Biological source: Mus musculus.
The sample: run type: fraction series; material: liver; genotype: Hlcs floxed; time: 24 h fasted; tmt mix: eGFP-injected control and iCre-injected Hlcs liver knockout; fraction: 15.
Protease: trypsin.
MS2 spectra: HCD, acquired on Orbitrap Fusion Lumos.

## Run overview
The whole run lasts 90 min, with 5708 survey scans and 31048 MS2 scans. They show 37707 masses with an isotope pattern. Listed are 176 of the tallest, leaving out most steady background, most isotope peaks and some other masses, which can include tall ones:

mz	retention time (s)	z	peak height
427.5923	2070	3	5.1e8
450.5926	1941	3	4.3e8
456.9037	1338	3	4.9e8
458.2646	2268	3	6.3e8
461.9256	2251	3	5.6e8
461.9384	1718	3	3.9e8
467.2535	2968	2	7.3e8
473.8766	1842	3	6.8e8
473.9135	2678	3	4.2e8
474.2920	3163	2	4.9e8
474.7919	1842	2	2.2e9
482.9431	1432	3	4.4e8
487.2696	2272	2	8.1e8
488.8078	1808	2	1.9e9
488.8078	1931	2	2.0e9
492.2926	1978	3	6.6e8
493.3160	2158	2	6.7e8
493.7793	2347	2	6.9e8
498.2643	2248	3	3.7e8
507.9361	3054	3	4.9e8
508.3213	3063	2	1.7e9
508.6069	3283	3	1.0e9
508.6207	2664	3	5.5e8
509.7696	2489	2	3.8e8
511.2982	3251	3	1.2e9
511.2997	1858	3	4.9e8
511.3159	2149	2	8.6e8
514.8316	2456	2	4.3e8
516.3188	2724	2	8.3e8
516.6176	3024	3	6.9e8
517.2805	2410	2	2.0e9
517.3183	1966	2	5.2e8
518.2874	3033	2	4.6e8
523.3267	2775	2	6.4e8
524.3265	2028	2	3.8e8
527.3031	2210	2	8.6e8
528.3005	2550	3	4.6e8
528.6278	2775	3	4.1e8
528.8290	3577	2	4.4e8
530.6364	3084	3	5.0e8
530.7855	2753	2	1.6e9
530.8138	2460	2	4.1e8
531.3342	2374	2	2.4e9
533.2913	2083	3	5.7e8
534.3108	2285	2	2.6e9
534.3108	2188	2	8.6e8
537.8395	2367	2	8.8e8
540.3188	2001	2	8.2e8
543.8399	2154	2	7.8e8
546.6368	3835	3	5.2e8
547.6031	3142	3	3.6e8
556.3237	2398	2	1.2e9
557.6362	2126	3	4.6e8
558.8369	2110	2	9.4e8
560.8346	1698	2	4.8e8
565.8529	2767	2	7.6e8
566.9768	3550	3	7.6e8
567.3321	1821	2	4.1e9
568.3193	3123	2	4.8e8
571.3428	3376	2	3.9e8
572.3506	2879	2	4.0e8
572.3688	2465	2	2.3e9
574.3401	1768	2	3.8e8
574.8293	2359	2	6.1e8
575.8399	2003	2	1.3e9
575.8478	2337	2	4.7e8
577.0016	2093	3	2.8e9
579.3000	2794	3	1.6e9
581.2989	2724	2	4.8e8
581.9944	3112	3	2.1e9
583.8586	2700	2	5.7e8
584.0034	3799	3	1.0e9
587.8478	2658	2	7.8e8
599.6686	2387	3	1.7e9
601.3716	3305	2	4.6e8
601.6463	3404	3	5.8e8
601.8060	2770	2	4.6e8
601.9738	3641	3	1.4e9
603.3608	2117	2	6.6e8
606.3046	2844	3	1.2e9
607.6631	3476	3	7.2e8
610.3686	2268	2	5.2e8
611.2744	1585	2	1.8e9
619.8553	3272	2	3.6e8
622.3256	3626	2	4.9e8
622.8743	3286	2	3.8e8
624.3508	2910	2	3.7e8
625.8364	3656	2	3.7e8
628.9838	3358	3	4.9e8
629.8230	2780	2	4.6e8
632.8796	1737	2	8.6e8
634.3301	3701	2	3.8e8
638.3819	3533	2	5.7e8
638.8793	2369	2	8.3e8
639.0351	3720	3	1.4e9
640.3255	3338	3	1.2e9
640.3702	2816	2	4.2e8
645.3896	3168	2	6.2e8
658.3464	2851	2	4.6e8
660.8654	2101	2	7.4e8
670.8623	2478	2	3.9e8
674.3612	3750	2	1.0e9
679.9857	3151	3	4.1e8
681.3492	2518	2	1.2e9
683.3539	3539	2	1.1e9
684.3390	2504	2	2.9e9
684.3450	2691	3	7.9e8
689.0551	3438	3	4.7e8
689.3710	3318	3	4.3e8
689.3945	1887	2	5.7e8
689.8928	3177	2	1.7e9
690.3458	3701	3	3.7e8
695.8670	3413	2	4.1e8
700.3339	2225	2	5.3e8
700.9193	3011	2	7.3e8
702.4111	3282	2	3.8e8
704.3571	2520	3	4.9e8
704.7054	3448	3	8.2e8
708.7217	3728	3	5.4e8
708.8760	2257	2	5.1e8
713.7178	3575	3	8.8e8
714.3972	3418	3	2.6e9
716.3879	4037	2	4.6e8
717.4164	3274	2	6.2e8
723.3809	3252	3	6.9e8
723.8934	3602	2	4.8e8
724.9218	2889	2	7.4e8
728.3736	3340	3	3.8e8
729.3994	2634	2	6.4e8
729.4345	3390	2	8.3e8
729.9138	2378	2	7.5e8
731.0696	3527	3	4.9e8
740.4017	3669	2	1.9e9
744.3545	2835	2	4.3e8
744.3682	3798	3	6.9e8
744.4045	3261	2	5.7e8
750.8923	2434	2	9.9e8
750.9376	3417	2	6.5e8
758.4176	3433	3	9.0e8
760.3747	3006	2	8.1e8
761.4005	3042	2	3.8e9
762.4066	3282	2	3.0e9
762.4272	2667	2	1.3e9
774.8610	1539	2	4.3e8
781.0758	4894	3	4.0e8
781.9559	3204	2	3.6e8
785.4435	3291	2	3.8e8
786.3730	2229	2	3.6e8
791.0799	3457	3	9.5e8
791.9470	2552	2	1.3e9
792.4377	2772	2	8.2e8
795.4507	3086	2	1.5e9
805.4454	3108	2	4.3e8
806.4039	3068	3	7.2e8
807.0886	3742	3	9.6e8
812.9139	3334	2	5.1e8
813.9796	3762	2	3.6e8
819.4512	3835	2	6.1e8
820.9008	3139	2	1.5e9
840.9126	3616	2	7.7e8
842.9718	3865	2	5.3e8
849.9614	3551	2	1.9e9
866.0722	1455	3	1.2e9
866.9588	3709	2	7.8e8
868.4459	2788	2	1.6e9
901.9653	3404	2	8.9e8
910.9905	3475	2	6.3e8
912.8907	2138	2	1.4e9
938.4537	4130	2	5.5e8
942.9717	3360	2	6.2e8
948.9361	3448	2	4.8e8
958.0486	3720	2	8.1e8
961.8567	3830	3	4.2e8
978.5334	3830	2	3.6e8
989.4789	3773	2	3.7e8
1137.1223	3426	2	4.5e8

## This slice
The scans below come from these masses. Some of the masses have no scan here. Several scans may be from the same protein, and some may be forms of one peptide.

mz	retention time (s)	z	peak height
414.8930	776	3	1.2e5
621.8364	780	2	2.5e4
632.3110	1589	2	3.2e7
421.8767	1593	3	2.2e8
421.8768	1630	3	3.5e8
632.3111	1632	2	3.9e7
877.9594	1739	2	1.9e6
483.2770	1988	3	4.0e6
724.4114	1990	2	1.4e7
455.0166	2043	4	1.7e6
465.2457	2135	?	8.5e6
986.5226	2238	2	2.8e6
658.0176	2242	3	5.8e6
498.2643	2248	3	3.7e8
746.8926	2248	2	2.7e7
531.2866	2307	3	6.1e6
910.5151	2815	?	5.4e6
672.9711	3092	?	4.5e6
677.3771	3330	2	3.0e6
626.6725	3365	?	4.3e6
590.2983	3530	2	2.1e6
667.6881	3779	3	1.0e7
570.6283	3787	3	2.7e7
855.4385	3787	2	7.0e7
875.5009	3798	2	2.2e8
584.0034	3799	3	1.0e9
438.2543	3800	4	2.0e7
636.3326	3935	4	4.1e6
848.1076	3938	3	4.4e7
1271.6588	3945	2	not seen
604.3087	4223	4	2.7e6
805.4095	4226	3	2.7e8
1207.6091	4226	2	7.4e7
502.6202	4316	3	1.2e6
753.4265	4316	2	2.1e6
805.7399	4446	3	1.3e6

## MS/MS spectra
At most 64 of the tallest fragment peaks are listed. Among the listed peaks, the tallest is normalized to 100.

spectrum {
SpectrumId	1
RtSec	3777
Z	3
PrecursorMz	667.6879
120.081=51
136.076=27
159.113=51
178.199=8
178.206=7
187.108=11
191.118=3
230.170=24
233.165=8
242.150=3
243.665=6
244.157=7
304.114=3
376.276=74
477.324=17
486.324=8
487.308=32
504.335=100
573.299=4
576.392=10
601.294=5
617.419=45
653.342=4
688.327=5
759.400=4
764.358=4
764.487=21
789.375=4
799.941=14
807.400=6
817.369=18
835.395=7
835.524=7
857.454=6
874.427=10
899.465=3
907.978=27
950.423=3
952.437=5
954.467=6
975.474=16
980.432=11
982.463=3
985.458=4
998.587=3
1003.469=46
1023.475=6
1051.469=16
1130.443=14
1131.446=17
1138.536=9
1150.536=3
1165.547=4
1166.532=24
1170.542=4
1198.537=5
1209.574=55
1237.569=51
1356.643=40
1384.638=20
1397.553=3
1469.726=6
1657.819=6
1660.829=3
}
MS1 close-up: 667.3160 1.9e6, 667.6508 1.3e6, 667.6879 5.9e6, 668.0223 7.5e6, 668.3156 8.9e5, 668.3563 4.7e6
Peak identities: nothing assigned
Peptide: unassigned

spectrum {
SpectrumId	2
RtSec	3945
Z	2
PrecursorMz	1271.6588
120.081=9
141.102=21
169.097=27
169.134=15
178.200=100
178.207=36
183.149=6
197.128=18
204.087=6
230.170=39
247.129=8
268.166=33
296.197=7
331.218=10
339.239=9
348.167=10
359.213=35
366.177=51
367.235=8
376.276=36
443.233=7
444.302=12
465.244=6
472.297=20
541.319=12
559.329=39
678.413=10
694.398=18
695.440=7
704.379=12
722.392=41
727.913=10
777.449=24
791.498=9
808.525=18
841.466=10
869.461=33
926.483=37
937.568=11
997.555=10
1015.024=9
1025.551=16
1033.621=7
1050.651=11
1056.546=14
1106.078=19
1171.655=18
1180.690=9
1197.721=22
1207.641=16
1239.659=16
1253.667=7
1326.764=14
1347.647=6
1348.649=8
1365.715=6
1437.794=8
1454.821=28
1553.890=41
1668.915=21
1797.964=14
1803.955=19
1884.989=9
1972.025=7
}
Peak identities:
m/z 376.276: y1
m/z 695.440: y3
m/z 808.525: y4
m/z 937.568: y5
m/z 1050.651: y6
m/z 1197.721: y7
m/z 1326.764: y8
m/z 1454.821: y9
m/z 1553.890: y10
m/z 777.449: y10 2+
m/z 1668.915: y11
m/z 1797.964: y12
m/z 1884.989: y13
m/z 1972.025: y14
m/z 1015.024: y15 2+
m/z 169.097: b2
m/z 268.166: b3
m/z 367.235: b4
m/z 678.413: y3-NH3
m/z 791.498: y4-NH3
m/z 1033.621: y6-NH3
m/z 1180.690: y7-NH3
m/z 1437.794: y9-NH3
m/z 141.102: a2
m/z 339.239: a4
m/z 1239.659: precursor-CH4SO 2+
m/z 296.197: internal PVV
m/z 443.233: internal PVVM[Oxidation]
m/z 120.081: F immonium
m/z 230.170: whole tag
Peptide: APVVM[Oxidation]GSSEDVQEFLEIYRK[TMT6plex]
Assignment confidence: 99%

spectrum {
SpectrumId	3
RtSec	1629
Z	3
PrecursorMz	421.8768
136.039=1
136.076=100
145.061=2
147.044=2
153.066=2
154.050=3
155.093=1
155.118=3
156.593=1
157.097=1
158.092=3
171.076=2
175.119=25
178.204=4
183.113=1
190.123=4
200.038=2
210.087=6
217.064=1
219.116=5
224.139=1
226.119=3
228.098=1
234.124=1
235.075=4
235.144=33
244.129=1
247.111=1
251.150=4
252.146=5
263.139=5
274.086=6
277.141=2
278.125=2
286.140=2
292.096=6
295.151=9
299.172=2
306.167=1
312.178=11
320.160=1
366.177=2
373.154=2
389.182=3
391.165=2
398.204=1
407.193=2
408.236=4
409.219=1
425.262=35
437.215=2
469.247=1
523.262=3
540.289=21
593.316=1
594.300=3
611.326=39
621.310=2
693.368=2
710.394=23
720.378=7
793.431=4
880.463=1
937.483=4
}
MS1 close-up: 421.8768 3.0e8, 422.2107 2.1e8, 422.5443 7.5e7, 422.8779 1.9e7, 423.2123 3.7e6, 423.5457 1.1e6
Peak identities:
m/z 175.119: y1
m/z 312.178: y2
m/z 156.593: y2 2+
m/z 425.262: y3
m/z 540.289: y4
m/z 611.326: y5
m/z 306.167: y5 2+
m/z 710.394: y6
m/z 263.139: b2
m/z 320.160: b3
m/z 407.193: b4
m/z 158.092: y1-NH3
m/z 295.151: y2-NH3
m/z 408.236: y3-NH3
m/z 523.262: y4-NH3
m/z 593.316: y5-H2O
m/z 594.300: y5-NH3
m/z 693.368: y6-NH3
m/z 793.431: y7-CH4SO
m/z 880.463: y8-CH4SO
m/z 937.483: y9-CH4SO
m/z 389.182: b4-H2O
m/z 235.144: a2
m/z 145.061: internal GS
m/z 157.097: internal VG
m/z 217.064: internal SM[Oxidation]-H2O
m/z 219.116: internal M[Oxidation]V-CO
m/z 226.119: internal VGS-H2O
m/z 235.075: internal SM[Oxidation]
m/z 244.129: internal VGS
m/z 247.111: internal M[Oxidation]V
m/z 251.150: internal IH
m/z 274.086: internal GSM[Oxidation]-H2O
m/z 286.140: internal VAD
m/z 292.096: internal GSM[Oxidation]
m/z 366.177: internal DIH
m/z 391.165: internal VGSM[Oxidation]
m/z 437.215: internal ADIH
m/z 136.076: Y immonium
Peptide: YVGSM[Oxidation]VADIHR
Assignment confidence: 99%

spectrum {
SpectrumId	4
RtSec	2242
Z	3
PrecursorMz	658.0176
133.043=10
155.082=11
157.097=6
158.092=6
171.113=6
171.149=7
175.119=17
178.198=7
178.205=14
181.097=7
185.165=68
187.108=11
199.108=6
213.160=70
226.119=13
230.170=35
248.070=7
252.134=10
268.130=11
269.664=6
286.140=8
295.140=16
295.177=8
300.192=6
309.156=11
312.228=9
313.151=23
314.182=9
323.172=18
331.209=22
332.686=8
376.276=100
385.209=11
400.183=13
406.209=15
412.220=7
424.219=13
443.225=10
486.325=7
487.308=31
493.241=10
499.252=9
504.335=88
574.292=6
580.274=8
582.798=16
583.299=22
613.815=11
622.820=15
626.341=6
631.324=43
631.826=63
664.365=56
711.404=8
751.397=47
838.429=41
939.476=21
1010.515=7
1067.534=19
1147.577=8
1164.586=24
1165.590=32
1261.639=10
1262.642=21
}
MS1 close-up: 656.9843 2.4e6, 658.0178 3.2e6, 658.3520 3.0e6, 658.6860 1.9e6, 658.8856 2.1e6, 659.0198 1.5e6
Peak identities:
m/z 376.276: y1
m/z 504.335: y2
m/z 664.365: y3
m/z 332.686: y3 2+
m/z 751.397: y4
m/z 838.429: y5
m/z 939.476: y6
m/z 1010.515: y7
m/z 1067.534: y8
m/z 1164.586: y9
m/z 582.798: y9 2+
m/z 1261.639: y10
m/z 631.324: y10 2+
m/z 213.160: b2
m/z 312.228: b3
m/z 711.404: b7
m/z 486.325: y2-H2O
m/z 487.308: y2-NH3
m/z 185.165: a2
m/z 155.082: internal PG
m/z 171.113: internal PT-CO
m/z 181.097: internal PT-H2O
m/z 187.108: internal VS
m/z 199.108: internal PT
m/z 226.119: internal PGA
m/z 248.070: internal SC[Carbamidomethyl]
m/z 252.134: internal PPG
m/z 268.130: internal SPT-H2O
m/z 286.140: internal SPT
m/z 295.140: internal PTN-H2O
m/z 300.192: internal LVS
m/z 309.156: internal NPP
m/z 313.151: internal PTN
m/z 323.172: internal PPGA
m/z 385.209: internal VSPT
m/z 400.183: internal SPTN
m/z 424.219: internal PPGAT
m/z 133.043: C(cam) immonium
m/z 230.170: whole tag
m/z 583.299: y9 2+ isotope
m/z 631.826: y10 2+ isotope
m/z 1165.590: y9 isotope
Peptide: VLVSPTNPPGATSSC[Carbamidomethyl]QK[TMT6plex]
Assignment confidence: 99%

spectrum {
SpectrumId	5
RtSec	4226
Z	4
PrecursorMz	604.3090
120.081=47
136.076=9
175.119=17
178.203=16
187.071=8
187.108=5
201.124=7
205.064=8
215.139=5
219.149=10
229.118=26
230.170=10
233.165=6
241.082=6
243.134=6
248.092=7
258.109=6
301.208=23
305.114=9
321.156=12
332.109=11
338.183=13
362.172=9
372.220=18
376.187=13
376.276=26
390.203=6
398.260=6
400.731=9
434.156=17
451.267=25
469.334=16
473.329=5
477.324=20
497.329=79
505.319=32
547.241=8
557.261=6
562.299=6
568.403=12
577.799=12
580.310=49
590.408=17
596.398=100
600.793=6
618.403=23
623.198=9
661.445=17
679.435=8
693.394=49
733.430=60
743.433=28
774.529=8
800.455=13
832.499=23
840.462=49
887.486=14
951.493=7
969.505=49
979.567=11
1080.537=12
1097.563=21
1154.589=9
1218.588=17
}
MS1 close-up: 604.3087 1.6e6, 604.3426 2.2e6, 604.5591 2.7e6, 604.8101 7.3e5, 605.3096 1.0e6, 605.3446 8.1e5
Peak identities:
m/z 175.119: y1
m/z 338.183: y2
m/z 451.267: y3
m/z 580.310: y4
m/z 693.394: y5
m/z 840.462: y6
m/z 969.505: y7
m/z 1097.563: y8
m/z 301.208: b1
m/z 398.260: b2
m/z 497.329: b3
m/z 596.398: b4
m/z 743.433: b5
m/z 800.455: b6
m/z 887.486: b7
m/z 1218.588: b10
m/z 321.156: y2-NH3
m/z 562.299: y4-H2O
m/z 951.493: y7-H2O
m/z 1080.537: y8-NH3
m/z 679.435: b5-CH4SO
m/z 1154.589: b10-CH4SO
m/z 469.334: a3
m/z 568.403: a4
m/z 205.064: internal M[Oxidation]G
m/z 215.139: internal LE-CO
m/z 243.134: internal LE
m/z 258.109: internal QE
m/z 332.109: internal SED
m/z 390.203: internal EFL
m/z 120.081: F immonium
m/z 136.076: Y immonium
m/z 230.170: whole tag
Peptide: [TMT6plex]-APVVM[Oxidation]GSSEDVQEFLEIYR
Assignment confidence: 99%

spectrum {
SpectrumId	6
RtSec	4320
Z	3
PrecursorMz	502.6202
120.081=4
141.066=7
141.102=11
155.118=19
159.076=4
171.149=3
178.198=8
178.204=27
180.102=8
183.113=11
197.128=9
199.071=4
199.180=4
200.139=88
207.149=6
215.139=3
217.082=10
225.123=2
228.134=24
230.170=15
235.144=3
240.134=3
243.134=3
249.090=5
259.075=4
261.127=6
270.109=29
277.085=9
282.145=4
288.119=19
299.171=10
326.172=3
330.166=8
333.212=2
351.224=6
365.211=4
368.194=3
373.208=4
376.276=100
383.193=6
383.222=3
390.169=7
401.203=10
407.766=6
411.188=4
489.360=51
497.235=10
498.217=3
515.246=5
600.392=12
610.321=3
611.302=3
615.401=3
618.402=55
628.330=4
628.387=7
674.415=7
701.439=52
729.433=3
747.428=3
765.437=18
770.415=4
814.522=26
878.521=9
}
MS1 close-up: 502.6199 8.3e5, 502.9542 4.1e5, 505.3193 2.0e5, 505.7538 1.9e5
Peak identities:
m/z 376.276: y1
m/z 489.360: y2
m/z 618.402: y3
m/z 765.437: y4
m/z 383.222: y4 2+
m/z 878.521: y5
m/z 228.134: b2
m/z 299.171: b3
m/z 515.246: b5
m/z 628.330: b6
m/z 600.392: y3-H2O
m/z 701.439: y4-CH4SO
m/z 747.428: y4-H2O
m/z 351.224: y4-CH4SO 2+
m/z 814.522: y5-CH4SO
m/z 282.145: b3-NH3
m/z 368.194: b4-H2O
m/z 497.235: b5-H2O
m/z 498.217: b5-NH3
m/z 610.321: b6-H2O
m/z 611.302: b6-NH3
m/z 200.139: a2
m/z 141.066: internal AS-H2O
m/z 159.076: internal AS
m/z 199.071: internal SE-H2O
m/z 215.139: internal EI-CO
m/z 217.082: internal SE
m/z 225.123: internal EI-H2O
m/z 243.134: internal EI
m/z 249.090: internal M[Oxidation]E-CO
m/z 259.075: internal M[Oxidation]E-H2O
m/z 261.127: internal IM[Oxidation]
m/z 270.109: internal ASE-H2O
m/z 277.085: internal M[Oxidation]E
m/z 288.119: internal ASE
m/z 330.166: internal SEI
m/z 390.169: internal IM[Oxidation]E
m/z 401.203: internal IASE
m/z 230.170: whole tag
Peptide: NIASEIIM[Oxidation]EIK[TMT6plex]
Assignment confidence: 99%

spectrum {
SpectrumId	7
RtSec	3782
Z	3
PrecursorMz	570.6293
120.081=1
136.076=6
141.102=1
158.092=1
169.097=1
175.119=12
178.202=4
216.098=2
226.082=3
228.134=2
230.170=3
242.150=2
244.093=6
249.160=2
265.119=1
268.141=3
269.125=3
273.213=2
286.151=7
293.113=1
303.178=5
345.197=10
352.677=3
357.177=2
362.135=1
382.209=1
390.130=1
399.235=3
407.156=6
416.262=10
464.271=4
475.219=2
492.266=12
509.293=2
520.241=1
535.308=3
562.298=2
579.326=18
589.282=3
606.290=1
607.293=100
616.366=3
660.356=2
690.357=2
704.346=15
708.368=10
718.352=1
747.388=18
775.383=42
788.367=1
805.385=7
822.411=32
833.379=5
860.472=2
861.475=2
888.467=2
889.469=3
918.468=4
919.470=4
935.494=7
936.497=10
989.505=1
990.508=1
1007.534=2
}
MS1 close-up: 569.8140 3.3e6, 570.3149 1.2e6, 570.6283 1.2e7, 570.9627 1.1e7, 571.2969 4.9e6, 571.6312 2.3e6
Peak identities:
m/z 175.119: y1
m/z 303.178: y2
m/z 416.262: y3
m/z 579.326: y4
m/z 708.368: y5
m/z 822.411: y6
m/z 935.494: y7
m/z 345.197: b1
m/z 492.266: b2
m/z 607.293: b3
m/z 704.346: b4
m/z 775.383: b5
m/z 888.467: b6
m/z 158.092: y1-NH3
m/z 286.151: y2-NH3
m/z 399.235: y3-NH3
m/z 562.298: y4-NH3
m/z 690.357: y5-H2O
m/z 805.385: y6-NH3
m/z 918.468: y7-NH3
m/z 989.505: y8-NH3
m/z 589.282: b3-H2O
m/z 464.271: a2
m/z 747.388: a5
m/z 860.472: a6
m/z 141.102: internal PA-CO
m/z 169.097: internal PA
m/z 216.098: internal NE-CO
m/z 226.082: internal NE-H2O
m/z 228.134: internal IN
m/z 242.150: internal LQ
m/z 244.093: internal NE
m/z 265.119: internal EY-CO
m/z 293.113: internal EY
m/z 357.177: internal INE
m/z 407.156: internal NEY
m/z 520.241: internal INEY
m/z 120.081: F immonium
m/z 136.076: Y immonium
m/z 230.170: whole tag
m/z 861.475: a6 isotope
m/z 919.470: y7-NH3 isotope
Peptide: [TMT6plex]-DFDPAINEYLQR
Assignment confidence: 99%

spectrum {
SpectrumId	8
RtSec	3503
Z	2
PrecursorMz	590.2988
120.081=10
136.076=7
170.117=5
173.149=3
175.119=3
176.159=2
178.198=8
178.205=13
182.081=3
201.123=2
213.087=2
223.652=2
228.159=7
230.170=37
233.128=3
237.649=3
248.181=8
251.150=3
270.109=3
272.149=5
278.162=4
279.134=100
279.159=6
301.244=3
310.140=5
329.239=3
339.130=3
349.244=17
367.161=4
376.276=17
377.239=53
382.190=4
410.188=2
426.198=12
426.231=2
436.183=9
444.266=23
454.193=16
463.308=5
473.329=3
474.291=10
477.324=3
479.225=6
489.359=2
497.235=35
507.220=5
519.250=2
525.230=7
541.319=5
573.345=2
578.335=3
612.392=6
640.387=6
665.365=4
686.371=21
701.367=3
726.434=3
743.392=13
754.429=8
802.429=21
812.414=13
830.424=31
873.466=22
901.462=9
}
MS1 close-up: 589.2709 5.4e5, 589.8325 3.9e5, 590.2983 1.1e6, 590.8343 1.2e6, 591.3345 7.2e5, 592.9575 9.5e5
Peak identities:
m/z 182.081: y1
m/z 279.134: y2
m/z 377.239: b1
m/z 474.291: b2
m/z 686.371: b4
m/z 743.392: b5
m/z 830.424: b6
m/z 901.462: b7
m/z 812.414: b6-H2O
m/z 349.244: a1
m/z 802.429: a6
m/z 873.466: a7
m/z 213.087: internal PD
m/z 270.109: internal PDG
m/z 310.140: internal PPD
m/z 367.161: internal PPDG
m/z 454.193: internal PPDGS
m/z 525.230: internal PPDGSA
m/z 120.081: F immonium
m/z 136.076: Y immonium
m/z 230.170: whole tag
Peptide: [TMT6plex]-FPPDGSAPY
Assignment confidence: 99%

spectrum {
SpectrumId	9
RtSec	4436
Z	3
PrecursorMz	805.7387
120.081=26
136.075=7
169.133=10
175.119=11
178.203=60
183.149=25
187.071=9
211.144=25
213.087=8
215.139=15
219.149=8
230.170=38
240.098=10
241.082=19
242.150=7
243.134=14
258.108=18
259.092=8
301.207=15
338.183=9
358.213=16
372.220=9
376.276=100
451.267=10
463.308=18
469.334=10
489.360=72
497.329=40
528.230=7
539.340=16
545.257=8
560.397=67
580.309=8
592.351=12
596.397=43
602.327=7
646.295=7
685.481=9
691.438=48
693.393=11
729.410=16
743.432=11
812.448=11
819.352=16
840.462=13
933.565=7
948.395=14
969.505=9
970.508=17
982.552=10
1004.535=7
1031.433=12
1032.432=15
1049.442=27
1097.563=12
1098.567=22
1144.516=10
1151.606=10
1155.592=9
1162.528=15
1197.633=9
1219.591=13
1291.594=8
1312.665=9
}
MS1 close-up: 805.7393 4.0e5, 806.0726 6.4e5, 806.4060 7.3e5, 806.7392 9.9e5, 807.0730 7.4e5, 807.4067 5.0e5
Peak identities:
m/z 175.119: y1
m/z 338.183: y2
m/z 451.267: y3
m/z 580.309: y4
m/z 693.393: y5
m/z 840.462: y6
m/z 969.505: y7
m/z 301.207: b1
m/z 497.329: b3
m/z 596.397: b4
m/z 743.432: b5
m/z 469.334: a3
m/z 120.081: F immonium
m/z 136.075: Y immonium
m/z 230.170: whole tag
Peptide: [TMT6plex]-APVVM[Oxidation]GSSEDVQ[Deamidated]EFLEIYR
Assignment confidence: 30%
Alternative assignments: [TMT6plex]-APVVM[Oxidation]GSSEDVQEFLEIYR isolated at M+1, probability 25%

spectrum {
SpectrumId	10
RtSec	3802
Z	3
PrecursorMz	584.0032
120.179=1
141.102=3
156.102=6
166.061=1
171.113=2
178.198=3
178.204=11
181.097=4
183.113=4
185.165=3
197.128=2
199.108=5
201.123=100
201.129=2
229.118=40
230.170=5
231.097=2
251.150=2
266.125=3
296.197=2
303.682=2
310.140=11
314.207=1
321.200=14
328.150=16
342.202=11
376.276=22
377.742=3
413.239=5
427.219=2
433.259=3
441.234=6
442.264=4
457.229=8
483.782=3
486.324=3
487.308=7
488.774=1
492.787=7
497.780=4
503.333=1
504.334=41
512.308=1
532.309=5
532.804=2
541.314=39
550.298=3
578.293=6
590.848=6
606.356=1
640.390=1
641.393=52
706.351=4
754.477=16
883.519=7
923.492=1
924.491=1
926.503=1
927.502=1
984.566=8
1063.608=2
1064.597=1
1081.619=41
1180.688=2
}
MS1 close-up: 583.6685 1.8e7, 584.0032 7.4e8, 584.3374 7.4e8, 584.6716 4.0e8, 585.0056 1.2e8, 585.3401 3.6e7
Peak identities:
m/z 376.276: y1
m/z 504.334: y2
m/z 641.393: y3
m/z 321.200: y3 2+
m/z 754.477: y4
m/z 377.742: y4 2+
m/z 883.519: y5
m/z 442.264: y5 2+
m/z 984.566: y6
m/z 492.787: y6 2+
m/z 1081.619: y7
m/z 541.314: y7 2+
m/z 1180.688: y8
m/z 590.848: y8 2+
m/z 229.118: b2
m/z 342.202: b3
m/z 457.229: b4
m/z 486.324: y2-H2O
m/z 487.308: y2-NH3
m/z 433.259: y5-H2O 2+
m/z 483.782: y6-H2O 2+
m/z 1063.608: y7-H2O
m/z 1064.597: y7-NH3
m/z 532.309: y7-H2O 2+
m/z 532.804: y7-NH3 2+
m/z 201.123: a2
m/z 314.207: a3
m/z 171.113: internal PT-CO
m/z 181.097: internal PT-H2O
m/z 197.128: internal VP
m/z 199.108: internal PT
m/z 231.097: internal TE
m/z 251.150: internal IH
m/z 266.125: internal HQ
m/z 310.140: internal PTE-H2O
m/z 328.150: internal PTE
m/z 427.219: internal VPTE
m/z 441.234: internal PTEI
m/z 578.293: internal PTEIH
m/z 706.351: internal PTEIHQ
m/z 230.170: whole tag
Peptide: DILDIVPTEIHQK[TMT6plex]
Assignment confidence: 99%

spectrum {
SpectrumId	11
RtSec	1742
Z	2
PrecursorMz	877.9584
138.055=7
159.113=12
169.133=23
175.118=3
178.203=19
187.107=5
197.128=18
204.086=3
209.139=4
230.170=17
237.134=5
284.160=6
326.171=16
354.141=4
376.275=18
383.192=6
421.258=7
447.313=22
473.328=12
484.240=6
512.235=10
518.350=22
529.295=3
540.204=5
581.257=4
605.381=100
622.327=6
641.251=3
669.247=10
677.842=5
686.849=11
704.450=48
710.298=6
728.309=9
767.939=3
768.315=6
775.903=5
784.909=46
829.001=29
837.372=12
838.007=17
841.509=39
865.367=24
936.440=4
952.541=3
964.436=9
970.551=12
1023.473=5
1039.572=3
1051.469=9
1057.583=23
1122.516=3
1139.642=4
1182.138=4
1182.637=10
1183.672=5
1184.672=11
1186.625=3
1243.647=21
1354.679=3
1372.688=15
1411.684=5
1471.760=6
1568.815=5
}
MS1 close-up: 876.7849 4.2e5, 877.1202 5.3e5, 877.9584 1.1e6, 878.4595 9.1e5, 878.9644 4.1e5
Peak identities:
m/z 376.275: y1
m/z 447.313: y2
m/z 518.350: y3
m/z 605.381: y4
m/z 704.450: y5
m/z 841.509: y6
m/z 970.551: y7
m/z 1057.583: y8
m/z 529.295: y8 2+
m/z 1186.625: y9
m/z 1243.647: y10
m/z 622.327: y10 2+
m/z 1372.688: y11
m/z 686.849: y11 2+
m/z 1471.760: y12
m/z 1568.815: y13
m/z 784.909: y13 2+
m/z 187.107: b2
m/z 284.160: b3
m/z 1051.469: b10
m/z 952.541: y7-H2O
m/z 1039.572: y8-H2O
m/z 1354.679: y11-H2O
m/z 677.842: y11-H2O 2+
m/z 775.903: y13-H2O 2+
m/z 159.113: a2
m/z 1023.473: a10
m/z 169.133: internal VP-CO
m/z 197.128: internal VP
m/z 209.139: internal HV-CO
m/z 237.134: internal HV
m/z 326.171: internal PVE
m/z 354.141: internal SEH
m/z 383.192: internal PVEG
m/z 512.235: internal PVEGE
m/z 230.170: whole tag
Peptide: SVPVEGESEHVSAAK[TMT6plex]
Assignment confidence: 99%

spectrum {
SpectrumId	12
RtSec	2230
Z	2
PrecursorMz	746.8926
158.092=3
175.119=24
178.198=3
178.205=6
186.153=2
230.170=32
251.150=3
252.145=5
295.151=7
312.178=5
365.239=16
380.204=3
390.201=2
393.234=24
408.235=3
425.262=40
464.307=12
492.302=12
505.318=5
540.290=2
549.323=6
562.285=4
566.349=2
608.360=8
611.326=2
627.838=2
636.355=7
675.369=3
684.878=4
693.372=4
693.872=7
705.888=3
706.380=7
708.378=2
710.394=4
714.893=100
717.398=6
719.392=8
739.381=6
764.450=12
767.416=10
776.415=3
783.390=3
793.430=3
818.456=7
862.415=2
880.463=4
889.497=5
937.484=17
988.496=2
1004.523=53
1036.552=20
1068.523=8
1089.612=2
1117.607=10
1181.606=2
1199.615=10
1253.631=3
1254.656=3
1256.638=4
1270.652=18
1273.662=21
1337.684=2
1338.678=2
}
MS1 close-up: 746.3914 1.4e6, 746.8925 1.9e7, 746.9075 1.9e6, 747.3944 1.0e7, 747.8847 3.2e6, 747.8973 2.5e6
Against scan 3, this peptide measures about 229.16 Da heavier. The peaks in common include that scan's y1, y2, y3, y4, y5 and y6. Shifted by that mass: that scan's b2 to 492.302, b3 to 549.323, b4 to 636.355.
Peak identities:
m/z 175.119: y1
m/z 312.178: y2
m/z 425.262: y3
m/z 540.290: y4
m/z 611.326: y5
m/z 710.394: y6
m/z 393.234: b1
m/z 492.302: b2
m/z 549.323: b3
m/z 636.355: b4
m/z 783.390: b5
m/z 1068.523: b8
m/z 1181.606: b9
m/z 158.092: y1-NH3
m/z 295.151: y2-NH3
m/z 408.235: y3-NH3
m/z 693.372: y6-NH3
m/z 793.430: y7-CH4SO
m/z 880.463: y8-CH4SO
m/z 937.484: y9-CH4SO
m/z 1036.552: y10-CH4SO
m/z 719.392: b5-CH4SO
m/z 818.456: b6-CH4SO
m/z 889.497: b7-CH4SO
m/z 1004.523: b8-CH4SO
m/z 1117.607: b9-CH4SO
m/z 365.239: a1
m/z 464.307: a2
m/z 608.360: a4
m/z 714.893: precursor-CH4SO 2+
m/z 230.170: whole tag
Peptide: [TMT6plex]-YVGSM[Oxidation]VADIHR
Assignment confidence: 99%
Probable co-eluting peptide: [TMT6plex]-C[Carbamidomethyl]ATITPDEK[TMT6plex], 2+, precursor 746.91. Ions: y2 505.318, b3 562.285, b4 675.369, y4 717.398, b5 776.415, b7 988.496

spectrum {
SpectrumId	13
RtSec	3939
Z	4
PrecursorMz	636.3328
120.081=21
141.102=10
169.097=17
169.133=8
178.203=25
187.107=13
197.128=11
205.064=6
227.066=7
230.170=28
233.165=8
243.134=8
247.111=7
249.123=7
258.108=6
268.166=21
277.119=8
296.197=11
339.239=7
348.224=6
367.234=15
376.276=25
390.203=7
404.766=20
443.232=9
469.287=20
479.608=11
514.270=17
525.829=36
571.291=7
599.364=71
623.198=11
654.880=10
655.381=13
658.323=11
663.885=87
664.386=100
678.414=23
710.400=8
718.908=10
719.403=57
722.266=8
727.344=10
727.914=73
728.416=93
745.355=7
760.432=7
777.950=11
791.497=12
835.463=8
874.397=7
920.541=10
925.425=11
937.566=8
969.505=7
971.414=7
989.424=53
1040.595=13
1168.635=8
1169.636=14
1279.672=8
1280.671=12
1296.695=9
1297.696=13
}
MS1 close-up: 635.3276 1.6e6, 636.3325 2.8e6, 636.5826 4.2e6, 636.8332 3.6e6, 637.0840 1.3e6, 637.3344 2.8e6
Same neutral mass as scan 2, at another charge and at about the same time. Recurring here: scan 2's b2, b3, b4, y1 and y5.
Peak identities:
m/z 376.276: y1
m/z 348.224: y3 2+
m/z 404.766: y4 2+
m/z 937.566: y5
m/z 469.287: y5 2+
m/z 525.829: y6 2+
m/z 599.364: y7 2+
m/z 663.885: y8 2+
m/z 727.914: y9 2+
m/z 169.097: b2
m/z 268.166: b3
m/z 367.234: b4
m/z 514.270: b5
m/z 571.291: b6
m/z 658.323: b7
m/z 745.355: b8
m/z 874.397: b9
m/z 989.424: b10
m/z 678.414: y3-NH3
m/z 791.497: y4-NH3
m/z 920.541: y5-NH3
m/z 654.880: y8-H2O 2+
m/z 718.908: y9-H2O 2+
m/z 719.403: y9-NH3 2+
m/z 727.344: b8-H2O
m/z 925.425: b10-CH4SO
m/z 971.414: b10-H2O
m/z 141.102: a2
m/z 339.239: a4
m/z 169.133: internal PV-CO
m/z 197.128: internal PV
m/z 205.064: internal M[Oxidation]G
m/z 243.134: internal LE
m/z 247.111: internal VM[Oxidation]
m/z 249.123: internal EF-CO
m/z 258.108: internal QE
m/z 277.119: internal EF
m/z 296.197: internal PVV
m/z 390.203: internal EFL
m/z 443.232: internal PVVM[Oxidation]
m/z 120.081: F immonium
m/z 230.170: whole tag
m/z 655.381: y8-H2O 2+ isotope
m/z 664.386: y8 2+ isotope
m/z 728.416: y9 2+ isotope
Peptide: APVVM[Oxidation]GSSEDVQEFLEIYRK[TMT6plex]
Assignment confidence: 98%

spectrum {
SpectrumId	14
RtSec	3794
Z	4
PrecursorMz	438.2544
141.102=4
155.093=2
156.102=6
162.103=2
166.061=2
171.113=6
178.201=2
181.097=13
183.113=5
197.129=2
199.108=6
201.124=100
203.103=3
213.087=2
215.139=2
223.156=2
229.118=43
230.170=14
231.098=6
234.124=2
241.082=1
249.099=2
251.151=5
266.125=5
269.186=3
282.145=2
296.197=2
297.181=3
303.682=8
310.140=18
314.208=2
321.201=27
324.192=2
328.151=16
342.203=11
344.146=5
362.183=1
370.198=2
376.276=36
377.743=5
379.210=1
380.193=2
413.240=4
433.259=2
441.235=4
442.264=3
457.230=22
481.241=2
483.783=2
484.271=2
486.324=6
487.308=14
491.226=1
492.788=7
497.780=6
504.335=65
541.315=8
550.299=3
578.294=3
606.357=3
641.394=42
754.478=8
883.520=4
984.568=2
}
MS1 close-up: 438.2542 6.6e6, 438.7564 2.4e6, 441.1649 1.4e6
Same neutral mass as scan 10, in a different charge state and at about the same time. Shared peaks include scan 10's y3 2+, y4, y4 2+, y5, y5 2+, y6, y6 2+ and y7 2+.
Peak identities:
m/z 376.276: y1
m/z 504.335: y2
m/z 641.394: y3
m/z 321.201: y3 2+
m/z 754.478: y4
m/z 377.743: y4 2+
m/z 883.520: y5
m/z 442.264: y5 2+
m/z 984.568: y6
m/z 492.788: y6 2+
m/z 541.315: y7 2+
m/z 229.118: b2
m/z 342.203: b3
m/z 457.230: b4
m/z 486.324: y2-H2O
m/z 487.308: y2-NH3
m/z 433.259: y5-H2O 2+
m/z 483.783: y6-H2O 2+
m/z 484.271: y6-NH3 2+
m/z 324.192: b3-H2O
m/z 201.124: a2
m/z 314.208: a3
m/z 171.113: internal PT-CO
m/z 181.097: internal PT-H2O
m/z 197.129: internal VP
m/z 199.108: internal PT
m/z 203.103: internal TE-CO
m/z 213.087: internal TE-H2O
m/z 223.156: internal IH-CO
m/z 231.098: internal TE
m/z 251.151: internal IH
m/z 266.125: internal HQ
m/z 310.140: internal PTE-H2O
m/z 328.151: internal PTE
m/z 362.183: internal EIH-H2O
m/z 379.210: internal IHQ
m/z 380.193: internal EIH
m/z 441.235: internal PTEI
m/z 481.241: internal TEIH
m/z 578.294: internal PTEIH
m/z 230.170: whole tag
Peptide: DILDIVPTEIHQK[TMT6plex]
Assignment confidence: 99%

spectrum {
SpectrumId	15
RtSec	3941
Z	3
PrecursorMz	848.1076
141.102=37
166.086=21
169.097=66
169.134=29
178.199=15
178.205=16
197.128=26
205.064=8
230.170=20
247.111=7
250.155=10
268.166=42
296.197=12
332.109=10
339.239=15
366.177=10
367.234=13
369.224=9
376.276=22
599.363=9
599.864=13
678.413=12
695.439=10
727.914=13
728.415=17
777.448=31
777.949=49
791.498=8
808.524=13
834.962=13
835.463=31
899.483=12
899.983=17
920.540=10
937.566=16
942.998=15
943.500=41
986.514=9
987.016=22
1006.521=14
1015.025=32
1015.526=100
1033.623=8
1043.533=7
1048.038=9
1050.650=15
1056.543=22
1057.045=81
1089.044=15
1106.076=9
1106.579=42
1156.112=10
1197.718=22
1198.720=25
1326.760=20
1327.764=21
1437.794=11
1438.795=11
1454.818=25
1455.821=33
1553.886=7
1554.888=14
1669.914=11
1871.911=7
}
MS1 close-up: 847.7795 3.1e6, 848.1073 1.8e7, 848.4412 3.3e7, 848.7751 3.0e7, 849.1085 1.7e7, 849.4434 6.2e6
Same neutral mass as scan 13, at another charge and at about the same time. The peaks in common include that scan's b2, b3, b4, y1, y5, y7 2+ and y9 2+.
Peak identities:
m/z 376.276: y1
m/z 695.439: y3
m/z 808.524: y4
m/z 937.566: y5
m/z 1050.650: y6
m/z 1197.718: y7
m/z 599.363: y7 2+
m/z 1326.760: y8
m/z 1454.818: y9
m/z 727.914: y9 2+
m/z 1553.886: y10
m/z 777.448: y10 2+
m/z 834.962: y11 2+
m/z 899.483: y12 2+
m/z 942.998: y13 2+
m/z 986.514: y14 2+
m/z 1015.025: y15 2+
m/z 169.097: b2
m/z 268.166: b3
m/z 367.234: b4
m/z 678.413: y3-NH3
m/z 791.498: y4-NH3
m/z 920.540: y5-NH3
m/z 1033.623: y6-NH3
m/z 1437.794: y9-NH3
m/z 1006.521: y15-NH3 2+
m/z 250.155: b3-H2O
m/z 141.102: a2
m/z 339.239: a4
m/z 296.197: internal PVV
m/z 332.109: internal SED
m/z 230.170: whole tag
m/z 599.864: y7 2+ isotope
m/z 728.415: y9 2+ isotope
m/z 777.949: y10 2+ isotope
m/z 899.983: y12 2+ isotope
m/z 1198.720: y7 isotope
m/z 1327.764: y8 isotope
m/z 1438.795: y9-NH3 isotope
m/z 1455.821: y9 isotope
Peptide: APVVM[Oxidation]GSSEDVQEFLEIYRK[TMT6plex]
Assignment confidence: 99%

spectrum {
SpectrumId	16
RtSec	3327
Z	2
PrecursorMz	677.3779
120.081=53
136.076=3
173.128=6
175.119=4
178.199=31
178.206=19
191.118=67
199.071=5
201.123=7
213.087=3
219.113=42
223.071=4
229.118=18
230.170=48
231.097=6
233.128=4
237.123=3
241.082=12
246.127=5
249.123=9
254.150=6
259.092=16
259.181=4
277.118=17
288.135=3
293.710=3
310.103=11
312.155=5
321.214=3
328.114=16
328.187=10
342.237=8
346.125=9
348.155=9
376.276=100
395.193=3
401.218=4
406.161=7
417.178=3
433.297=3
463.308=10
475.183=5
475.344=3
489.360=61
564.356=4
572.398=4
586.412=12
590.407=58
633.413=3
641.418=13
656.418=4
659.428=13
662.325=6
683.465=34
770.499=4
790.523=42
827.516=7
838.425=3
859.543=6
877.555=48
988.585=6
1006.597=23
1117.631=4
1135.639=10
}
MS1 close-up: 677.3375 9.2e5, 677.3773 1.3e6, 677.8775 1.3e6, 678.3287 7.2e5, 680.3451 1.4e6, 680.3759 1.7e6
Peak identities:
m/z 376.276: y1
m/z 489.360: y2
m/z 590.407: y3
m/z 790.523: y5
m/z 877.555: y6
m/z 1006.597: y7
m/z 1135.639: y8
m/z 219.113: b2
m/z 348.155: b3
m/z 572.398: y3-H2O
m/z 659.428: y4-H2O
m/z 859.543: y6-H2O
m/z 988.585: y7-H2O
m/z 1117.631: y8-H2O
m/z 191.118: a2
m/z 173.128: internal SL-CO
m/z 201.123: internal SL
m/z 231.097: internal EE-CO
m/z 241.082: internal EE-H2O
m/z 249.123: internal FE-CO
m/z 259.092: internal EE
m/z 277.118: internal FE
m/z 328.114: internal EES-H2O
m/z 346.125: internal EES
m/z 406.161: internal FEE
m/z 120.081: F immonium
m/z 230.170: whole tag
Peptide: AFEESLSTLK[TMT6plex]
Assignment confidence: 99%

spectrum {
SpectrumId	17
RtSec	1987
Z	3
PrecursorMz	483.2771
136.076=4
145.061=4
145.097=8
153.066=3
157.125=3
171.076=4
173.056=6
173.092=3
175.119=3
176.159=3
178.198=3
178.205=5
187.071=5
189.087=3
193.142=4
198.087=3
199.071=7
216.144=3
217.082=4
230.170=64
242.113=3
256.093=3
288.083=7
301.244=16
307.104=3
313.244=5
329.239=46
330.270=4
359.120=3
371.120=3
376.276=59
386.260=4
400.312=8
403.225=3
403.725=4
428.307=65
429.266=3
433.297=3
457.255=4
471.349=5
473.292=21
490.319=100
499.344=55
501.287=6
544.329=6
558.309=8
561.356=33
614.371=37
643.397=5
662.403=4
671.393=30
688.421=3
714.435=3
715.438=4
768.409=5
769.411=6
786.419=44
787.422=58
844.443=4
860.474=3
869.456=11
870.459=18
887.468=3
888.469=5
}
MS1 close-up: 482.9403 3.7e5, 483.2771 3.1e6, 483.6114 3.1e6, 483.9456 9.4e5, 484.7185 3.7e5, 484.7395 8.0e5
Peak identities:
m/z 376.276: y1
m/z 490.319: y2
m/z 561.356: y3
m/z 662.403: y4
m/z 329.239: b1
m/z 428.307: b2
m/z 499.344: b3
m/z 614.371: b4
m/z 671.393: b5
m/z 786.419: b6
m/z 887.468: b7
m/z 473.292: y2-NH3
m/z 544.329: y3-NH3
m/z 768.409: b6-H2O
m/z 869.456: b7-H2O
m/z 301.244: a1
m/z 400.312: a2
m/z 471.349: a3
m/z 643.397: a5
m/z 145.061: internal N[Deamidated]G-CO
m/z 145.097: internal TA-CO
m/z 173.056: internal N[Deamidated]G
m/z 173.092: internal TA
m/z 187.071: internal AN[Deamidated]
m/z 189.087: internal DT-CO
m/z 199.071: internal DT-H2O
m/z 217.082: internal DT
m/z 288.083: internal N[Deamidated]GD
m/z 359.120: internal AN[Deamidated]GD
m/z 230.170: whole tag
Peptide: [TMT6plex]-VVAN[Deamidated]GDTANK[TMT6plex]
Assignment confidence: 99%

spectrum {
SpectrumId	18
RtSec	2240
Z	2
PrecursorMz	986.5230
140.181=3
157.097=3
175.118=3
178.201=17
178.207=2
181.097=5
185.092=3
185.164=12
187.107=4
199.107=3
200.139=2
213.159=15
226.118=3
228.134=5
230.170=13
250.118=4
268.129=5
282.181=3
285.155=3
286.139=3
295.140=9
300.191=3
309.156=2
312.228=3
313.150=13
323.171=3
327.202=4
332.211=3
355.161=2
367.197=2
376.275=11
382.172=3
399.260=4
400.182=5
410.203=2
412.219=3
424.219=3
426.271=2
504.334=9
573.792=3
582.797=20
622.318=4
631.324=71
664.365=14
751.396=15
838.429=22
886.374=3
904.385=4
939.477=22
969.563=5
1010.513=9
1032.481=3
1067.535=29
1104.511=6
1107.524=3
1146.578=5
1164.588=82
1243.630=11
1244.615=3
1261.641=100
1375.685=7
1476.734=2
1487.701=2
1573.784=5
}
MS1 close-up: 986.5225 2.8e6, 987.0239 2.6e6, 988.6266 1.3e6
The same neutral mass as scan 4, in a different charge state and at about the same time. Recurring here: scan 4's y5, y6, y7, y8, y9, y9 2+, y10 and y10 2+.
Peak identities:
m/z 376.275: y1
m/z 504.334: y2
m/z 664.365: y3
m/z 751.396: y4
m/z 838.429: y5
m/z 939.477: y6
m/z 1010.513: y7
m/z 1067.535: y8
m/z 1164.588: y9
m/z 582.797: y9 2+
m/z 1261.641: y10
m/z 631.324: y10 2+
m/z 1375.685: y11
m/z 1476.734: y12
m/z 1573.784: y13
m/z 213.159: b2
m/z 312.228: b3
m/z 399.260: b4
m/z 1146.578: y9-H2O
m/z 573.792: y9-H2O 2+
m/z 1243.630: y10-H2O
m/z 1244.615: y10-NH3
m/z 622.318: y10-H2O 2+
m/z 185.164: a2
m/z 157.097: internal SP-CO
m/z 181.097: internal PT-H2O
m/z 185.092: internal SP
m/z 187.107: internal VS
m/z 199.107: internal PT
m/z 226.118: internal PGA
m/z 268.129: internal SPT-H2O
m/z 282.181: internal LVS-H2O
m/z 286.139: internal SPT
m/z 295.140: internal PTN-H2O
m/z 300.191: internal LVS
m/z 309.156: internal NPP
m/z 313.150: internal PTN
m/z 323.171: internal PPGA
m/z 400.182: internal SPTN
m/z 410.203: internal PTNP
m/z 424.219: internal PPGAT
m/z 230.170: whole tag
Peptide: VLVSPTNPPGATSSC[Carbamidomethyl]QK[TMT6plex]
Assignment confidence: 99%

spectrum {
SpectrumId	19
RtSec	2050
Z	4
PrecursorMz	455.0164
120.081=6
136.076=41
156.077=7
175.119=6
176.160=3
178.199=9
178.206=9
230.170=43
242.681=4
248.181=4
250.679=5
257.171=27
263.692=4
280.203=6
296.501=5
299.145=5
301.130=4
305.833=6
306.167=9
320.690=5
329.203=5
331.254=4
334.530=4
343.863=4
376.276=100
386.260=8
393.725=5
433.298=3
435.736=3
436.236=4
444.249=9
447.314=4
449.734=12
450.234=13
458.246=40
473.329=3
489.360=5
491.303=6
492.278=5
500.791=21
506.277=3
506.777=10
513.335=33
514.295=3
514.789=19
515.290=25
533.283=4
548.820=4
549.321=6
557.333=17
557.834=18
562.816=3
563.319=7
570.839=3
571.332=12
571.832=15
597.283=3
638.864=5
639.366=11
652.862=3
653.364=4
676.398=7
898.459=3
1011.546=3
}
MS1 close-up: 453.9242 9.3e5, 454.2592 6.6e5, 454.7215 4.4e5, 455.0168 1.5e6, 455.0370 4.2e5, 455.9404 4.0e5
Peak identities:
m/z 376.276: y1
m/z 513.335: y2
m/z 257.171: y2 2+
m/z 676.398: y3
m/z 329.203: b3 2+
m/z 393.725: b4 2+
m/z 458.246: b5 2+
m/z 305.833: b5 3+
m/z 514.789: b6 2+
m/z 571.332: b7 2+
m/z 652.862: b8 2+
m/z 320.690: b3-NH3 2+
m/z 898.459: b5-NH3
m/z 449.734: b5-NH3 2+
m/z 1011.546: b6-NH3
m/z 506.277: b6-NH3 2+
m/z 562.816: b7-NH3 2+
m/z 301.130: internal YH
m/z 136.076: Y immonium
m/z 230.170: whole tag
m/z 450.234: b5-NH3 2+ isotope
m/z 571.832: b7 2+ isotope
m/z 653.364: b8 2+ isotope
Peptide: [TMT6plex]-RRDEELIYHK[TMT6plex]
Assignment confidence: 99%

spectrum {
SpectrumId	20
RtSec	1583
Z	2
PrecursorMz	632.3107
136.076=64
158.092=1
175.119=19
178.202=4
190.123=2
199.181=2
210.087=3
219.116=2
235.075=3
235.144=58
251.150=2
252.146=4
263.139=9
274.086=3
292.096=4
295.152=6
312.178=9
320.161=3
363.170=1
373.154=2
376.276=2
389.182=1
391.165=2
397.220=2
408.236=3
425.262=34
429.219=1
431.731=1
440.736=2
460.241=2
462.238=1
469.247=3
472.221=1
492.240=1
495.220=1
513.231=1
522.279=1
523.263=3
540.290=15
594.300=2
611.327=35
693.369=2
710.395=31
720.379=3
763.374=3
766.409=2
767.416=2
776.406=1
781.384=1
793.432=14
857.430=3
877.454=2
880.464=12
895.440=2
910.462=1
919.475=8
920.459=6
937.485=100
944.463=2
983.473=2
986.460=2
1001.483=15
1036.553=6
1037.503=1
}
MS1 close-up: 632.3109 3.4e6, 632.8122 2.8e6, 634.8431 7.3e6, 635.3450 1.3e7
The same neutral mass as scan 3, at another charge. Shared peaks include that scan's b2, b3, y1, y2, y3, y4, y5 and y6.
Peak identities:
m/z 175.119: y1
m/z 312.178: y2
m/z 425.262: y3
m/z 540.290: y4
m/z 611.327: y5
m/z 710.395: y6
m/z 857.430: y7
m/z 429.219: y7 2+
m/z 944.463: y8
m/z 1001.483: y9
m/z 263.139: b2
m/z 320.161: b3
m/z 158.092: y1-NH3
m/z 295.152: y2-NH3
m/z 408.236: y3-NH3
m/z 522.279: y4-H2O
m/z 523.263: y4-NH3
m/z 594.300: y5-NH3
m/z 693.369: y6-NH3
m/z 793.432: y7-CH4SO
m/z 397.220: y7-CH4SO 2+
m/z 880.464: y8-CH4SO
m/z 937.485: y9-CH4SO
m/z 983.473: y9-H2O
m/z 492.240: y9-H2O 2+
m/z 1036.553: y10-CH4SO
m/z 389.182: b4-H2O
m/z 235.144: a2
m/z 235.075: internal SM[Oxidation]
m/z 251.150: internal IH
m/z 274.086: internal GSM[Oxidation]-H2O
m/z 292.096: internal GSM[Oxidation]
m/z 391.165: internal VGSM[Oxidation]
m/z 136.076: Y immonium
Peptide: YVGSM[Oxidation]VADIHR
Assignment confidence: 99%

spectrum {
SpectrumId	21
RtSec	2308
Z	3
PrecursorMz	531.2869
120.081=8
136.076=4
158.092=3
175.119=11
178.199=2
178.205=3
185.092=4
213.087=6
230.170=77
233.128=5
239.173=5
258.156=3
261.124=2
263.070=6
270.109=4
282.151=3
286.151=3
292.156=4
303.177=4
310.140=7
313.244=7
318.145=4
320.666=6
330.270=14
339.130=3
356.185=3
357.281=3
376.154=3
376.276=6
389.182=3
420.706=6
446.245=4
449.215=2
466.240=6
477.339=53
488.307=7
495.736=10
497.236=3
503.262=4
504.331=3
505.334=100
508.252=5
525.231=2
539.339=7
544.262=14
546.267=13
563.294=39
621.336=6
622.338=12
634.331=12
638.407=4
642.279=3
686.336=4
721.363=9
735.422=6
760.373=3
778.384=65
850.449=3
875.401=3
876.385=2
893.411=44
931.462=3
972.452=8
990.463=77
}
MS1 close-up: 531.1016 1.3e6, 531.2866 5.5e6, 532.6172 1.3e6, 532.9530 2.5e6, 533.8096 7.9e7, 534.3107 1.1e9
Peak identities:
m/z 175.119: y1
m/z 303.177: y3
m/z 466.240: y4
m/z 563.294: y5
m/z 282.151: y5 2+
m/z 634.331: y6
m/z 721.363: y7
m/z 778.384: y8
m/z 893.411: y9
m/z 990.463: y10
m/z 495.736: y10 2+
m/z 544.262: y11 2+
m/z 505.334: b2
m/z 158.092: y1-NH3
m/z 286.151: y3-NH3
m/z 449.215: y4-NH3
m/z 546.267: y5-NH3
m/z 760.373: y8-H2O
m/z 875.401: y9-H2O
m/z 876.385: y9-NH3
m/z 972.452: y10-H2O
m/z 488.307: b2-NH3
m/z 330.270: a1
m/z 477.339: a2
m/z 185.092: internal PD-CO
m/z 213.087: internal PD
m/z 233.128: internal PY-CO
m/z 261.124: internal PY
m/z 270.109: internal PDG
m/z 310.140: internal PPD
m/z 318.145: internal PYG
m/z 389.182: internal APYG
m/z 525.231: internal PPDGSA
m/z 120.081: F immonium
m/z 136.076: Y immonium
m/z 230.170: whole tag
Peptide: [TMT6plex]-KFPPDGSAPYGAR
Assignment confidence: 70%
Alternative assignments: K[TMT6plex]FPPDGSAPYGAR, probability 25%

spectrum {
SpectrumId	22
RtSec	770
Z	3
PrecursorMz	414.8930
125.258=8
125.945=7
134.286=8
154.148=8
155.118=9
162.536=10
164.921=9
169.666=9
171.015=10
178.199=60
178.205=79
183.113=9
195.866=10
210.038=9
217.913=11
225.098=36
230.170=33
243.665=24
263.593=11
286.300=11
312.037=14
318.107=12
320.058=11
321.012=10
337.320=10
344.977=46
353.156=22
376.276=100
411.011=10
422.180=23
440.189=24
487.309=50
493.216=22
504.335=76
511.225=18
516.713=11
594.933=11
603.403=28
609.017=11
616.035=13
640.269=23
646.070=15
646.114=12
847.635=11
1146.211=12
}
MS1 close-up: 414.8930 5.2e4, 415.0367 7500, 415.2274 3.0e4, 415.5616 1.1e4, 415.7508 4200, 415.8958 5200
Peak identities:
m/z 376.276: y1
m/z 504.335: y2
m/z 603.403: y3
m/z 225.098: b2
m/z 353.156: b4
m/z 440.189: b5
m/z 511.225: b6
m/z 640.269: b7
m/z 487.309: y2-NH3
m/z 422.180: b5-H2O
m/z 493.216: b6-H2O
m/z 230.170: whole tag
Peptide: HSGASAEVQK[TMT6plex]
Assignment confidence: 99%

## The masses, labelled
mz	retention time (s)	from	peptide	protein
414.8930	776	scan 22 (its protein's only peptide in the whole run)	HSGASAEVQK[TMT6plex]	Dnajc7 (rests on one peptide)
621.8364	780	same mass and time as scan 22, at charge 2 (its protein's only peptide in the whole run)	HSGASAEVQK[TMT6plex]	Dnajc7 (rests on one peptide)
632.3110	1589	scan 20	YVGSM[Oxidation]VADIHR	Fbp1
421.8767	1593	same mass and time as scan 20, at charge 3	YVGSM[Oxidation]VADIHR	Fbp1
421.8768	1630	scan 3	YVGSM[Oxidation]VADIHR	Fbp1
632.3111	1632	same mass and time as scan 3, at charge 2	YVGSM[Oxidation]VADIHR	Fbp1
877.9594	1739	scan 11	SVPVEGESEHVSAAK[TMT6plex]	Uso1
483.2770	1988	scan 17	[TMT6plex]-VVAN[Deamidated]GDTANK[TMT6plex]	Mri1
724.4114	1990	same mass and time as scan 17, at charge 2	[TMT6plex]-VVAN[Deamidated]GDTANK[TMT6plex]	Mri1
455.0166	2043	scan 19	[TMT6plex]-RRDEELIYHK[TMT6plex]	Ece1
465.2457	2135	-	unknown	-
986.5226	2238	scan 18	VLVSPTNPPGATSSC[Carbamidomethyl]QK[TMT6plex]	Uso1
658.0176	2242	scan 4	VLVSPTNPPGATSSC[Carbamidomethyl]QK[TMT6plex]	Uso1
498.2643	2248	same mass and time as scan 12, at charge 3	[TMT6plex]-YVGSM[Oxidation]VADIHR	Fbp1
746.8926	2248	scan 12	[TMT6plex]-YVGSM[Oxidation]VADIHR	Fbp1
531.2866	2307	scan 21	[TMT6plex]-KFPPDGSAPYGAR (site uncertain)	Fbp1
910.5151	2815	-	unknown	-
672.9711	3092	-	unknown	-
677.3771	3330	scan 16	AFEESLSTLK[TMT6plex]	Ece1
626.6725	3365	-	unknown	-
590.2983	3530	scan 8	[TMT6plex]-FPPDGSAPY	Fbp1
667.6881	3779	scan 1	unknown	-
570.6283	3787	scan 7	[TMT6plex]-DFDPAINEYLQR	Fbp1
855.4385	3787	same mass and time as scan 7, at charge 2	[TMT6plex]-DFDPAINEYLQR	Fbp1
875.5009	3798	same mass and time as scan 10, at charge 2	DILDIVPTEIHQK[TMT6plex]	Fbp1
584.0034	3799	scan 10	DILDIVPTEIHQK[TMT6plex]	Fbp1
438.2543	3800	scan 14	DILDIVPTEIHQK[TMT6plex]	Fbp1
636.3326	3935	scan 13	APVVM[Oxidation]GSSEDVQEFLEIYRK[TMT6plex]	Fbp1
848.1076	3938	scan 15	APVVM[Oxidation]GSSEDVQEFLEIYRK[TMT6plex]	Fbp1
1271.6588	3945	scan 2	APVVM[Oxidation]GSSEDVQEFLEIYRK[TMT6plex]	Fbp1
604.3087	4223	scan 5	[TMT6plex]-APVVM[Oxidation]GSSEDVQEFLEIYR	Fbp1
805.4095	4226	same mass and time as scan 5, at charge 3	[TMT6plex]-APVVM[Oxidation]GSSEDVQEFLEIYR	Fbp1
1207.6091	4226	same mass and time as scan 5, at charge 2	[TMT6plex]-APVVM[Oxidation]GSSEDVQEFLEIYR	Fbp1
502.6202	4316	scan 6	NIASEIIM[Oxidation]EIK[TMT6plex]	Ece1
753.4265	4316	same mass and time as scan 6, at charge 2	NIASEIIM[Oxidation]EIK[TMT6plex]	Ece1
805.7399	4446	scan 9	[TMT6plex]-APVVM[Oxidation]GSSEDVQ[Deamidated]EFLEIYR (only a guess)	Fbp1, if the peptide is right

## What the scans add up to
- Scans 2, 3, 5, 7, 8, 10, 12, 13, 14, 15, 20 and 21: 7 peptides of Fructose-1,6-bisphosphatase 1 (Fbp1, Q9QXD6). These scans cover residues 219-230, 232-255 and 302-334 of its 338 residues. Scan 9 may belong here too.
- Scans 4, 11 and 18: 2 peptides of General vesicular transport factor p115 (Uso1, Q9Z1Z0). These scans cover residues 289-305 and 828-842 of its 959 residues.
- Scans 6, 16 and 19: 3 peptides of Endothelin-converting enzyme 1 (Ece1, Q4PZA2). These scans cover residues 323-332, 461-471 and 473-482 of its 769 residues.